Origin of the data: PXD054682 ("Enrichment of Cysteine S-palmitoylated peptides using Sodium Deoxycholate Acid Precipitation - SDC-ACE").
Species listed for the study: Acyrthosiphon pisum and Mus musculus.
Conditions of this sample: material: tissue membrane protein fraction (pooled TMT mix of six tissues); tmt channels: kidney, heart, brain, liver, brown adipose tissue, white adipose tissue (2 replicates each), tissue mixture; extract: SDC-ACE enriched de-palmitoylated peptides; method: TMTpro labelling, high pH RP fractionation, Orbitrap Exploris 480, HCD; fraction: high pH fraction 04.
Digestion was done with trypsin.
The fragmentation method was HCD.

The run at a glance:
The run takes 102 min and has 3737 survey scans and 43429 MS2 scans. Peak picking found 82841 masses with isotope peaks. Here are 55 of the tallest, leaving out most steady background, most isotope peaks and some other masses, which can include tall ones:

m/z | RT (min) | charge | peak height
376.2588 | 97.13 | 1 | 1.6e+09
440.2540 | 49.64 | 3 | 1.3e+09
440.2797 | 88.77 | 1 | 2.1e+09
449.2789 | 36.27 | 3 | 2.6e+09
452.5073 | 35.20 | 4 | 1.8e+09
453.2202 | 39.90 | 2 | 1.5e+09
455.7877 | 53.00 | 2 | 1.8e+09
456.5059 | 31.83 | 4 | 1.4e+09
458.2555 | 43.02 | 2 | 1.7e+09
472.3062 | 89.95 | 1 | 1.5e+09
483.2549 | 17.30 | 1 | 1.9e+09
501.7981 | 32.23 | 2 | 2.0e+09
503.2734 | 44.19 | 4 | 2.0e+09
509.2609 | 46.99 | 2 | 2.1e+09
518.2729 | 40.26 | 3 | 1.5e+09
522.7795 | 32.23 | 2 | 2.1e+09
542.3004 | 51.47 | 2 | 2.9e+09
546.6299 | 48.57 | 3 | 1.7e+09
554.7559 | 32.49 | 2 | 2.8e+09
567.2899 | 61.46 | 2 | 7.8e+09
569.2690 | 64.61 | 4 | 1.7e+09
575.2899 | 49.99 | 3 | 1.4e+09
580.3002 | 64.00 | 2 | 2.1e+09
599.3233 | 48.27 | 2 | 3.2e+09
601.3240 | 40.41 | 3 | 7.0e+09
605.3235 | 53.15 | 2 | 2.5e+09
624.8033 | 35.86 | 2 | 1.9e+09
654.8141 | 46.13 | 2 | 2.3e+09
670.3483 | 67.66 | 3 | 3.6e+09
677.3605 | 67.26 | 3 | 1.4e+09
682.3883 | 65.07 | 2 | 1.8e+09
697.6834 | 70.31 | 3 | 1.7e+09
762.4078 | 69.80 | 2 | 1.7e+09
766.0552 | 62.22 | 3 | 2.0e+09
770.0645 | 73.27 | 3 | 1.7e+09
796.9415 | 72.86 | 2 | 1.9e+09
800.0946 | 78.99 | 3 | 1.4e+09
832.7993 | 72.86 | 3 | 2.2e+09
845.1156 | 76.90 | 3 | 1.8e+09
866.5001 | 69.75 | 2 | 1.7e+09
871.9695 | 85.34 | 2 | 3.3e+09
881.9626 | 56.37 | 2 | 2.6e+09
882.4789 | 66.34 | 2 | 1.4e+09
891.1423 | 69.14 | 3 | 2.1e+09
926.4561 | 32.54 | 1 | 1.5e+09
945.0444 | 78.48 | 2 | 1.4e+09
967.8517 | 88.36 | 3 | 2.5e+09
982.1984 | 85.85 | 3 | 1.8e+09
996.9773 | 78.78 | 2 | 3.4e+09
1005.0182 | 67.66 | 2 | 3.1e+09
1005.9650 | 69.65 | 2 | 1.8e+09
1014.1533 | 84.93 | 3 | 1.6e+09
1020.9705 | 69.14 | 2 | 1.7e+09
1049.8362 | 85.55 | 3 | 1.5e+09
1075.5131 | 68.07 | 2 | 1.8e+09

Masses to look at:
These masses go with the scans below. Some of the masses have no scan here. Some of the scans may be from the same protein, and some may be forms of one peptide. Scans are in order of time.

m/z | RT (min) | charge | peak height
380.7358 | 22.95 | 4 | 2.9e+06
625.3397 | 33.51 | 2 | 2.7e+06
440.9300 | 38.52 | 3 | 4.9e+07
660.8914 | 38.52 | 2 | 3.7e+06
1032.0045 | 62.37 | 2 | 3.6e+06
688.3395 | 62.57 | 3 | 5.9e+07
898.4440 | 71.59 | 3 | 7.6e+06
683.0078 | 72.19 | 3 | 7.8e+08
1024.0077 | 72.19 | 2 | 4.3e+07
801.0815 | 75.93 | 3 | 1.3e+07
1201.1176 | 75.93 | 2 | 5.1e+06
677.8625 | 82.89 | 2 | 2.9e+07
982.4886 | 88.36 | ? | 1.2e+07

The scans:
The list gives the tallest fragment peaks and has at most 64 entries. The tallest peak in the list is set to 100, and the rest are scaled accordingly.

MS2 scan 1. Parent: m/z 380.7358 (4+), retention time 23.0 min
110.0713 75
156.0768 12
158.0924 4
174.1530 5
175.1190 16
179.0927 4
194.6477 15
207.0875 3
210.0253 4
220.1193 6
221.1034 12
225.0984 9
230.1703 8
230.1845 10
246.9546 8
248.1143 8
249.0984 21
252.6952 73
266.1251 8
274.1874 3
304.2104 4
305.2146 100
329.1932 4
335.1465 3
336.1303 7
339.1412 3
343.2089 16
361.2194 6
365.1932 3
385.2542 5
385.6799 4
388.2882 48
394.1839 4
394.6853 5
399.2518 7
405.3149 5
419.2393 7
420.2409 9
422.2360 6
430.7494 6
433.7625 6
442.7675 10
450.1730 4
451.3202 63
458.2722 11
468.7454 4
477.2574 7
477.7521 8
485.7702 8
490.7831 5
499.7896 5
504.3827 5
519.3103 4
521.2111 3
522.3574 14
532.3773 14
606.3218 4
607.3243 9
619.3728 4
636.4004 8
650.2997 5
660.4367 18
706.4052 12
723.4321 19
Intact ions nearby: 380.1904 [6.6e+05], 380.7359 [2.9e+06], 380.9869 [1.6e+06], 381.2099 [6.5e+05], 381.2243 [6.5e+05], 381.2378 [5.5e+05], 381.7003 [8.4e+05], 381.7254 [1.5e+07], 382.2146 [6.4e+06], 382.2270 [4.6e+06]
Identified fragments:
451.32	y1 +K(tmtpro)
522.36	y2 +A
636.40	y3 +N
723.43	y4 +S
430.75	y5++ +H
532.38	b2 +K(tmtpro)V
660.44	b3 +Q
399.25	b4++ +H
442.77	b5++ +S
499.79	b6++ +N
619.37	y3-NH3
706.41	y4-NH3
422.24	y5-NH3++
485.77	y6-H2O++
433.76	b5-H2O++
490.78	b6-H2O++
405.31	a1
504.38	a2
339.14	internal-HSN
365.19	internal-VQH
110.07	imm. H
305.21	tag ion
Best candidate: K(tmtpro)VQHSNAK(tmtpro) (more likely than not, 70%) or (tmtpro)-KVQHSNAK(tmtpro) (less likely, 25%)
The peaks do not settle the modification site.

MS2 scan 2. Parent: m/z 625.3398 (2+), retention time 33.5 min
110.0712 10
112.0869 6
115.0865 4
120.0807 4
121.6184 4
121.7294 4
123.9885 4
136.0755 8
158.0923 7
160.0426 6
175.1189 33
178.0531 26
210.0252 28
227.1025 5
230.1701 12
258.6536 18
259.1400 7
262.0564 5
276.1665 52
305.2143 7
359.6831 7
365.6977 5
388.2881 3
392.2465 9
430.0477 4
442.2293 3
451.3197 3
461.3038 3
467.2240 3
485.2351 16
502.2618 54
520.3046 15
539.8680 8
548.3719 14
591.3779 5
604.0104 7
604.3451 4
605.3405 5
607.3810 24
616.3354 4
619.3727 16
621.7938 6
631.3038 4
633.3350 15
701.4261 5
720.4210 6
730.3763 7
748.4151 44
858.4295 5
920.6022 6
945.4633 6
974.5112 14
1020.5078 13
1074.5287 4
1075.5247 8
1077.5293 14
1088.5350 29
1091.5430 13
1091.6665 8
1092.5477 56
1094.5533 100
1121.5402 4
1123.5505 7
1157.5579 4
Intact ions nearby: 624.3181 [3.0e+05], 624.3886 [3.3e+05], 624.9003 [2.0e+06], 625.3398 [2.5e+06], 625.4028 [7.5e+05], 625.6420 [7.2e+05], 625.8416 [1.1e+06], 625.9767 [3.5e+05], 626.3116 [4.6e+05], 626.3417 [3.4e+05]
Identified fragments:
175.12	y1 +R
276.17	y2 +T
502.26	y4 +PE
631.30	y5 +E
730.38	y6 +V
858.43	y7 +Q
392.25	b1 +(tmtpro)-S
520.30	b2 +Q
619.37	b3 +V
748.42	b4 +E
974.51	b6 +PE
158.09	y1-NH3
259.14	y2-NH3
485.24	y4-NH3
591.38	a3
720.42	a4
616.34	precursor-H2O++
112.09	imm. R-NH3
305.21	tag ion
Best candidate: (tmtpro)-SQVEPETR (almost certain, 99%)

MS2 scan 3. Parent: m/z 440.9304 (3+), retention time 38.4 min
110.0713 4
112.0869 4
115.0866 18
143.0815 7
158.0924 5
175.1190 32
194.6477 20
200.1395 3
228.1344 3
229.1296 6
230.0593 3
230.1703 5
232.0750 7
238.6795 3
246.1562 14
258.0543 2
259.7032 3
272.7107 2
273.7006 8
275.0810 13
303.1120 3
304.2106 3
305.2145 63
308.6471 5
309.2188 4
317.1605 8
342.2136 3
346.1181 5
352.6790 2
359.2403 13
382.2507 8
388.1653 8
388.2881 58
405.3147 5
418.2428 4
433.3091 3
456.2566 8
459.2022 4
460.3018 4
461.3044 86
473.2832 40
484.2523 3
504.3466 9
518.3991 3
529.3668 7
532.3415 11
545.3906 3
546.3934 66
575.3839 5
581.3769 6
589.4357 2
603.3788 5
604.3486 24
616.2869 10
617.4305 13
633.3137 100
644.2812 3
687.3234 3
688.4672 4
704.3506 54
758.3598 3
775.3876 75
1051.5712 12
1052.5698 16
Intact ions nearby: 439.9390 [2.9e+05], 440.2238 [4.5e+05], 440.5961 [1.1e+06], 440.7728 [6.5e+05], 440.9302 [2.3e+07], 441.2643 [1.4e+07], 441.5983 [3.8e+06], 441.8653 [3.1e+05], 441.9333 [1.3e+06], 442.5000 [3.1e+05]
Identified fragments:
175.12	y1 +R
246.16	y2 +A
359.24	y3 +L
473.28	y4 +N
633.31	y5 +C(cam)
317.16	y5++
704.35	y6 +A
352.68	y6++
775.39	y7 +A
604.35	y8++ +K(tmtpro)
546.39	b2 +LK(tmtpro)
273.70	b2++
617.43	b3 +A
309.22	b3++
688.47	b4 +A
158.09	y1-NH3
229.13	y2-NH3
342.21	y3-NH3
456.26	y4-NH3
616.29	y5-NH3
308.65	y5-NH3++
687.32	y6-NH3
758.36	y7-NH3
529.37	b2-NH3
518.40	a2
589.44	a3
115.09	internal-AA-CO
143.08	internal-AA
200.14	internal-NL-CO
228.13	internal-NL
232.08	internal-AC(cam)
275.08	internal-C(cam)N
303.11	internal-AAC(cam)
346.12	internal-AC(cam)N
388.17	internal-C(cam)NL
459.20	internal-AC(cam)NL
504.35	internal-K(tmtpro)A
575.38	internal-K(tmtpro)AA
112.09	imm. R-NH3
305.21	tag ion
Best candidate: LK(tmtpro)AAC(cam)NLAR (almost certain, 99%)

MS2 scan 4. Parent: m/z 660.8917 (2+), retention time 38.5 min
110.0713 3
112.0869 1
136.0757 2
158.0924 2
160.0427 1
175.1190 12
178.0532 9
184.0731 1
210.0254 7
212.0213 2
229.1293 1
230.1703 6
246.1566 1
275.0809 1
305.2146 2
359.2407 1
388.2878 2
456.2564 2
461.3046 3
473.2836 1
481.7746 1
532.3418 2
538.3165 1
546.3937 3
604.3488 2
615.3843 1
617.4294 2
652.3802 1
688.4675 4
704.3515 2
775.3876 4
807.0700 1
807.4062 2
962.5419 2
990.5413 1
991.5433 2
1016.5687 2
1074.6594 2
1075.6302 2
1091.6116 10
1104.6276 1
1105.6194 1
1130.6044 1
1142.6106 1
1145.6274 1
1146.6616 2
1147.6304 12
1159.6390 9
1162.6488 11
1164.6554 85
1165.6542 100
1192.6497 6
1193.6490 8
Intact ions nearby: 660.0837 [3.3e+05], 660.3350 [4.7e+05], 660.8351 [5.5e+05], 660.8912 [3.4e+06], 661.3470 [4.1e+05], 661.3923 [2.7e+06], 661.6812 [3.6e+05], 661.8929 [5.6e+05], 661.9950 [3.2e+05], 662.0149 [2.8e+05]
The same neutral mass as scan 3, at another charge and at about the same time. The peaks in common include scan 3's b4, y1, y2, y3, y4, y6, y7 and y8++.
Identified fragments:
175.12	y1 +R
246.16	y2 +A
359.24	y3 +L
473.28	y4 +N
704.35	y6 +AC(cam)
775.39	y7 +A
604.35	y8++ +K(tmtpro)
546.39	b2 +LK(tmtpro)
617.43	b3 +A
688.47	b4 +A
962.54	b6 +C(cam)N
481.77	b6++
1075.63	b7 +L
538.32	b7++
1146.66	b8 +A
158.09	y1-NH3
229.13	y2-NH3
456.26	y4-NH3
652.38	precursor-NH3++
112.09	imm. R-NH3
305.21	tag ion
Best candidate: LK(tmtpro)AAC(cam)NLAR (highly likely, 90%)

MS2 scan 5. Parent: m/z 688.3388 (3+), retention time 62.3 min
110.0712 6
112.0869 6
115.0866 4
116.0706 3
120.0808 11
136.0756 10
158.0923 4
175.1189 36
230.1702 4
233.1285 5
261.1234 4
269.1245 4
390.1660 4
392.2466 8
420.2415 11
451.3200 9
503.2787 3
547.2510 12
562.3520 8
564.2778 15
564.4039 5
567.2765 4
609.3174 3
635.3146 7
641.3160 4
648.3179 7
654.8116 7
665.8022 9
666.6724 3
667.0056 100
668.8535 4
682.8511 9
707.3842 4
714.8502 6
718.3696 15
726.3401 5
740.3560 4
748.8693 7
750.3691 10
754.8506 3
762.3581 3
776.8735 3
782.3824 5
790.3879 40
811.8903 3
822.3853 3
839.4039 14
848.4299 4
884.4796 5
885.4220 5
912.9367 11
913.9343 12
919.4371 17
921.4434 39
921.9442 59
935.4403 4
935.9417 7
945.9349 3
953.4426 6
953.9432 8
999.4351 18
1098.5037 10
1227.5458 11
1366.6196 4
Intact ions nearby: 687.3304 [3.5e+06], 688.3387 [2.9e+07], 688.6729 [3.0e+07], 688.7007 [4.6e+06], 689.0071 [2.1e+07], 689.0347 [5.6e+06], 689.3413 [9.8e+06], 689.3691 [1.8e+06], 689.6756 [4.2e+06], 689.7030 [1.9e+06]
Identified fragments:
175.12	y1 +R
564.28	y4 +PYE
635.31	y5 +A
782.38	y6 +F
839.40	y7 +G
999.44	y8 +C(cam)
1098.50	y9 +V
1227.55	y10 +E
748.87	y12++ +IR
822.39	y13++ +M(ox)
420.24	b1 +(tmtpro)-D
567.28	b2 +M(ox)
641.32	b8++
714.85	b9++ +F
750.37	b10++ +A
158.09	y1-NH3
547.25	y4-NH3
1366.62	y11-NH3
740.36	y12-NH3++
503.28	b2-CH4SO
790.39	b11-NH3++
935.94	b13-H2O++
392.25	a1
667.01	precursor-CH4SO+++
390.17	internal-PYE
112.09	imm. R-NH3
120.08	imm. F
136.08	imm. Y
Best candidate: (tmtpro)-DM(ox)IREVC(cam)GFAPYER (almost certain, 99%)

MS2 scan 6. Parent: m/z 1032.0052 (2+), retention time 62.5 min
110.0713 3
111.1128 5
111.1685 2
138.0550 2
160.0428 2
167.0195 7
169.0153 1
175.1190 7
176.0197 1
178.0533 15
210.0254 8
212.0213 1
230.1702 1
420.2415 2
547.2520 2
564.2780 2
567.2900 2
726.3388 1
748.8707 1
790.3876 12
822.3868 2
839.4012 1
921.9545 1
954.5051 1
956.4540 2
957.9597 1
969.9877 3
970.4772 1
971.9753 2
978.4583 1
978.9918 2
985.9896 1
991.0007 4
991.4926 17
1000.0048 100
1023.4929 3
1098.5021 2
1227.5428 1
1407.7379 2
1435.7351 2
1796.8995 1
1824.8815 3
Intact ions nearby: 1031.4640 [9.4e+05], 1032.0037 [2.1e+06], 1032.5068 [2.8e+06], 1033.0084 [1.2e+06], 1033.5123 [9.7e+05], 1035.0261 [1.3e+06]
The same neutral mass as scan 5, in a different charge state and at about the same time. Recurring here: that scan's b1, y1, y4, y7, y9, y10, y12++ and y13++.
Identified fragments:
175.12	y1 +R
564.28	y4 +PYE
839.40	y7 +GFA
1098.50	y9 +VC(cam)
1227.54	y10 +E
748.87	y12++ +IR
822.39	y13++ +M(ox)
420.24	b1 +(tmtpro)-D
547.25	y4-NH3
1435.74	b10-CH4SO
790.39	b11-NH3++
1824.88	b13-CH4SO
1000.00	precursor-CH4SO++
1023.49	precursor-NH3++
Best candidate: (tmtpro)-DM(ox)IREVC(cam)GFAPYER (almost certain, 99%)

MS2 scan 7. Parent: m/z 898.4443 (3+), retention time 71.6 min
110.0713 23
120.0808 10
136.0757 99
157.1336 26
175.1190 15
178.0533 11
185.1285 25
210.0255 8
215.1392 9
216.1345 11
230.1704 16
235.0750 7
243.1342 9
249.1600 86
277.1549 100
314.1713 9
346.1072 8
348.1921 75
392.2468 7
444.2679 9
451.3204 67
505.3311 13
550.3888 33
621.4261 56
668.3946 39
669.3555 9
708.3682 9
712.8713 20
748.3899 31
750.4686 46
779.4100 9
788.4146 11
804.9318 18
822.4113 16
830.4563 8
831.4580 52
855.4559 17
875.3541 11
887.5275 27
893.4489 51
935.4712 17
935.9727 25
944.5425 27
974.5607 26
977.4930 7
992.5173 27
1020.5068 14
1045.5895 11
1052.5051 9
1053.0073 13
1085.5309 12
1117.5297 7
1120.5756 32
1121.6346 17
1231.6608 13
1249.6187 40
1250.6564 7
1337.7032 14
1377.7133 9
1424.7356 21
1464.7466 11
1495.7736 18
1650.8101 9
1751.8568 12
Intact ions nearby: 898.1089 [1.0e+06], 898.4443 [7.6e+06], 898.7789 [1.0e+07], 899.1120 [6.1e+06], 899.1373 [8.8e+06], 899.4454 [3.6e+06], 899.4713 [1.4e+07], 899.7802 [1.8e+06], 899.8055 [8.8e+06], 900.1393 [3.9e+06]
Identified fragments:
451.32	y1 +K(tmtpro)
550.39	y2 +V
621.43	y3 +A
750.47	y4 +E
887.53	y5 +H
444.27	y5++
974.56	y6 +S
1121.63	y7 +F
1337.70	y9 +SE
669.36	y9++
1424.74	y10 +S
712.87	y10++
1495.77	y11 +A
748.39	y11++
804.93	y12++ +L
855.46	y13++ +T
935.47	y14++ +C(cam)
1052.51	y16++ +SM(ox)
277.15	b2 +YL
348.19	b3 +A
1020.51	y16-CH4SO++
249.16	a2
157.13	internal-LA-CO
185.13	internal-LA
215.14	internal-TL
235.08	internal-SM(ox)
243.13	internal-LE
314.17	internal-ALE
110.07	imm. H
120.08	imm. F
136.08	imm. Y
935.97	y14++ M+1
1053.01	y16++ M+1
Best candidate: YLALESM(ox)C(cam)TLASSEFSHEAVK(tmtpro) (almost certain, 99%)

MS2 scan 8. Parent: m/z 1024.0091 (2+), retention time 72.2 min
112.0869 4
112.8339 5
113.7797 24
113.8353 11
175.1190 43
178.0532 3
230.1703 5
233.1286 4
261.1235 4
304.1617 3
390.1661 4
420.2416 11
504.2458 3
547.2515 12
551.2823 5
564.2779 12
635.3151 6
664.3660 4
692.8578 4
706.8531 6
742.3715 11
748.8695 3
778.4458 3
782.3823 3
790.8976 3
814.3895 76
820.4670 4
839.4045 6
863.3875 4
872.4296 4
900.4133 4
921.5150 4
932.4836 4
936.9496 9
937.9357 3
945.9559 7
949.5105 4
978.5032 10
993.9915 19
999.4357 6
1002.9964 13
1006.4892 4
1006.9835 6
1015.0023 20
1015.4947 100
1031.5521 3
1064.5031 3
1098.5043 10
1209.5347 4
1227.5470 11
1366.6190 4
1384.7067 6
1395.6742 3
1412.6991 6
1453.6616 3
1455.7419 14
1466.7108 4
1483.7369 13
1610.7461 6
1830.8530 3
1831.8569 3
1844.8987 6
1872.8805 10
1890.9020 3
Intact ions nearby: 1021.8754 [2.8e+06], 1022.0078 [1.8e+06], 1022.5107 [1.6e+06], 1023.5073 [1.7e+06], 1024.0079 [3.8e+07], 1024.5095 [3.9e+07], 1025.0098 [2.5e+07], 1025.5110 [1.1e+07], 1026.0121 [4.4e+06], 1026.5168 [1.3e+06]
Compared with scan 5, this peptide measures about 15.99 Da lighter. Shared peaks include scan 5's y4, y5, y6, y7, y8, y9, y10 and y12++. Shifted by that mass, divided by the ion's charge: that scan's b2 to 551.28, b9++ to 706.85, b10++ to 742.37, y13++ to 814.39.
Identified fragments:
175.12	y1 +R
304.16	y2 +E
564.28	y4 +PY
635.32	y5 +A
782.38	y6 +F
839.40	y7 +G
999.44	y8 +C(cam)
1098.50	y9 +V
1227.55	y10 +E
748.87	y12++ +IR
814.39	y13++ +M
420.24	b1 +(tmtpro)-D
551.28	b2 +M
664.37	b3 +I
820.47	b4 +R
949.51	b5 +E
1412.70	b9
706.85	b9++
1483.74	b10 +A
742.37	b10++
790.90	b11++ +P
872.43	b12++ +Y
1872.88	b13 +E
936.95	b13++
547.25	y4-NH3
1209.53	y10-H2O
1366.62	y11-NH3
1610.75	y13-NH3
932.48	b5-NH3
1031.55	b6-NH3
1395.67	b9-NH3
1466.71	b10-NH3
921.52	a5
1384.71	a9
1455.74	a10
1844.90	a13
1015.00	precursor-H2O++
1015.49	precursor-NH3++
233.13	internal-PY-CO
261.12	internal-PY
390.17	internal-PYE
112.09	imm. R-NH3
Best candidate: (tmtpro)-DMIREVC(cam)GFAPYER (almost certain, 99%)

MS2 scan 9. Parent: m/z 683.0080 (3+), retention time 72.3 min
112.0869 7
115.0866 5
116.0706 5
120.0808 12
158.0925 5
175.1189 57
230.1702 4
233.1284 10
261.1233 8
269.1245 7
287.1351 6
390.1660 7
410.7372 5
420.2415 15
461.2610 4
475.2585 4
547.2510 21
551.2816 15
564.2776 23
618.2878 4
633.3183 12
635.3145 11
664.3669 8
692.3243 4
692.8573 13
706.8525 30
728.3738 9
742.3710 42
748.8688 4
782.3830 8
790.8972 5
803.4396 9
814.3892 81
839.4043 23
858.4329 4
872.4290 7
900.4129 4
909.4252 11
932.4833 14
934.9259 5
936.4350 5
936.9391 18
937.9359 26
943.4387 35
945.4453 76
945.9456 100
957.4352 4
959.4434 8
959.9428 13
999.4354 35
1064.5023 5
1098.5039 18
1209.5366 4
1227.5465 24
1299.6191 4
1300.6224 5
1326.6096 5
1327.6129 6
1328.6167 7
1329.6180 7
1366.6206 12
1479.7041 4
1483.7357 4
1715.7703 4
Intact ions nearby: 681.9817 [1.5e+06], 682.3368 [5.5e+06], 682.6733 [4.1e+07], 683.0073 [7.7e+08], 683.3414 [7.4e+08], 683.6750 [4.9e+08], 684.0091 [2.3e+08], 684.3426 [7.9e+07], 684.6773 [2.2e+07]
The same neutral mass as scan 8, in a different charge state and at about the same time. Recurring here: that scan's y5, y6, y7, y8, y9, y10, y12++ and y13++.
Identified fragments:
175.12	y1 +R
564.28	y4 +PYE
635.31	y5 +A
782.38	y6 +F
839.40	y7 +G
999.44	y8 +C(cam)
1098.50	y9 +V
1227.55	y10 +E
692.32	y11++ +R
748.87	y12++ +I
814.39	y13++ +M
420.24	b1 +(tmtpro)-D
551.28	b2 +M
664.37	b3 +I
410.74	b4++ +R
475.26	b5++ +E
633.32	b8++ +VC(cam)G
706.85	b9++ +F
1483.74	b10 +A
742.37	b10++
790.90	b11++ +P
872.43	b12++ +Y
158.09	y1-NH3
287.14	y2-NH3
547.25	y4-NH3
618.29	y5-NH3
1209.54	y10-H2O
1366.62	y11-NH3
1479.70	y12-NH3
803.44	b4-NH3
932.48	b5-NH3
233.13	internal-PY-CO
261.12	internal-PY
390.17	internal-PYE
112.09	imm. R-NH3
120.08	imm. F
Best candidate: (tmtpro)-DMIREVC(cam)GFAPYER (almost certain, 99%)

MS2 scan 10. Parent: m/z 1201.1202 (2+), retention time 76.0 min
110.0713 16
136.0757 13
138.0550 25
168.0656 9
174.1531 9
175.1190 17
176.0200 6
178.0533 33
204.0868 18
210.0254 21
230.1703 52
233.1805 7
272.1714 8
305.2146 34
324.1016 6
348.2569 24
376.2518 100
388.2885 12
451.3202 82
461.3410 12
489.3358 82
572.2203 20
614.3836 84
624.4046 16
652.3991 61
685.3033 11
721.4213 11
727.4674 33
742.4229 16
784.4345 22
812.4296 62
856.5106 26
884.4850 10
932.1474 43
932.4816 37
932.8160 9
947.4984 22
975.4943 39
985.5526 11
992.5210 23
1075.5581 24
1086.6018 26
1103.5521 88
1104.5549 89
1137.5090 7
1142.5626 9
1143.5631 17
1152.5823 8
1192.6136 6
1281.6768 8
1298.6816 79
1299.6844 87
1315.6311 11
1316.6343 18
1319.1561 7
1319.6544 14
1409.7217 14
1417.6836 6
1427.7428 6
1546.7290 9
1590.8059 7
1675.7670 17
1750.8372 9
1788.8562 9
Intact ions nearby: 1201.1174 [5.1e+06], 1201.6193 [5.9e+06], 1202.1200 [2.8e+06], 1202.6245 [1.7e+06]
Identified fragments:
451.32	y1 +K(tmtpro)
614.38	y2 +Y
727.47	y3 +I
856.51	y4 +E
985.55	y5 +E
1086.60	y6 +T
1298.68	y8 +PD
376.25	b1 +(tmtpro)-A
489.34	b2 +L
652.40	b3 +Y
812.43	b4 +C(cam)
975.49	b5 +Y
1103.55	b6 +Q
1315.63	b8 +PD
1409.72	y9-NH3
348.26	a1
461.34	a2
624.40	a3
784.43	a4
947.50	a5
1075.56	a6
1192.61	precursor-NH3++
324.10	internal-YC(cam)
572.22	internal-PDTEE
685.30	internal-PDTEEI
136.08	imm. Y
305.21	tag ion
1104.55	b6 M+1
1299.68	y8 M+1
1316.63	b8 M+1
Best candidate: (tmtpro)-ALYC(cam)YQPDTEEIYK(tmtpro) (almost certain, 99%)

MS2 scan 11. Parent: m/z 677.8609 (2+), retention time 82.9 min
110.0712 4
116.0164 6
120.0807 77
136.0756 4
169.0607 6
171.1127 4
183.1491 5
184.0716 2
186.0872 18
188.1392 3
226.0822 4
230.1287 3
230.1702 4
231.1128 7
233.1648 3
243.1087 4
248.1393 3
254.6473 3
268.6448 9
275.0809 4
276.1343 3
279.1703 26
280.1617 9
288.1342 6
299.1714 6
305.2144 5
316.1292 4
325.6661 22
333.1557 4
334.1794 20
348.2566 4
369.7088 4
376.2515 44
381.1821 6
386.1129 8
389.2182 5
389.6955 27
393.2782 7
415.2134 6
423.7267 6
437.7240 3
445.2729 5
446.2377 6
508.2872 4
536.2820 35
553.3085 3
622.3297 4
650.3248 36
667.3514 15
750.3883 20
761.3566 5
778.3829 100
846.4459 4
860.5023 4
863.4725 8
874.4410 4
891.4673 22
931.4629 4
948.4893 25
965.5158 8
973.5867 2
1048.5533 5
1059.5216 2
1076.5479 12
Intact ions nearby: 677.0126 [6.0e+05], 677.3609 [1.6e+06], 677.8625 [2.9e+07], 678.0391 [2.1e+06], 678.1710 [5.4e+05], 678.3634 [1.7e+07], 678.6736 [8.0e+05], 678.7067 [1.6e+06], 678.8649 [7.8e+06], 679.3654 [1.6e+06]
Identified fragments:
279.17	y2 +FL
376.25	b1 +(tmtpro)-A
536.28	b2 +C(cam)
650.32	b3 +N
778.38	b4 +Q
891.47	b5 +L
948.49	b6 +G
1076.55	b7 +Q
389.22	y3-H2O
446.24	y4-H2O
761.36	b4-NH3
874.44	b5-NH3
931.46	b6-NH3
1059.52	b7-NH3
348.26	a1
508.29	a2
622.33	a3
750.39	a4
863.47	a5
1048.55	a7
171.11	internal-LG
186.09	internal-GQ
243.11	internal-NQ
248.14	internal-QF-CO
275.08	internal-C(cam)N
276.13	internal-QF
299.17	internal-QLG
333.16	internal-GQF
120.08	imm. F
305.21	tag ion
Best candidate: (tmtpro)-AC(cam)NQLGQFL (almost certain, 99%)

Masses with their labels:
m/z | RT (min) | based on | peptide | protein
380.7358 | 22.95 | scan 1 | K(tmtpro)VQHSNAK(tmtpro) (site uncertain) | Ap2a1 (or a close relative)
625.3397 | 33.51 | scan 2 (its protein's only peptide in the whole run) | (tmtpro)-SQVEPETR | Cpn1 (rests on one peptide)
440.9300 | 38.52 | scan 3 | LK(tmtpro)AAC(cam)NLAR | Pfkp
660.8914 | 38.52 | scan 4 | LK(tmtpro)AAC(cam)NLAR | Pfkp
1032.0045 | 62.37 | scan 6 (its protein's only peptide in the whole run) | (tmtpro)-DM(ox)IREVC(cam)GFAPYER | Rpl36 (rests on one peptide)
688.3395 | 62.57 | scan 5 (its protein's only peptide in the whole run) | (tmtpro)-DM(ox)IREVC(cam)GFAPYER | Rpl36 (rests on one peptide)
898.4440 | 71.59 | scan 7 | YLALESM(ox)C(cam)TLASSEFSHEAVK(tmtpro) | Ap2a1 (or a close relative)
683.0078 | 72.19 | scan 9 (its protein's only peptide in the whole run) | (tmtpro)-DMIREVC(cam)GFAPYER | Rpl36 (rests on one peptide)
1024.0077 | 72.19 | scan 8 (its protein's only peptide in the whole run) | (tmtpro)-DMIREVC(cam)GFAPYER | Rpl36 (rests on one peptide)
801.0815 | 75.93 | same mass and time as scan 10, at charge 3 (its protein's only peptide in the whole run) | (tmtpro)-ALYC(cam)YQPDTEEIYK(tmtpro) | Camsap1 (rests on one peptide)
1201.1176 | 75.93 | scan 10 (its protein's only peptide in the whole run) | (tmtpro)-ALYC(cam)YQPDTEEIYK(tmtpro) | Camsap1 (rests on one peptide)
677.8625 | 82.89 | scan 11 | (tmtpro)-AC(cam)NQLGQFL | Ap2a1 (or a close relative)
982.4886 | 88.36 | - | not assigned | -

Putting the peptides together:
- Scans 1, 7 and 11: 3 peptides of AP-2 complex subunit alpha-1 (Ap2a1, P17426). These scans cover residues 299-306, 330-338 and 347-367 of its 977 residues. Each could also come from a close relative.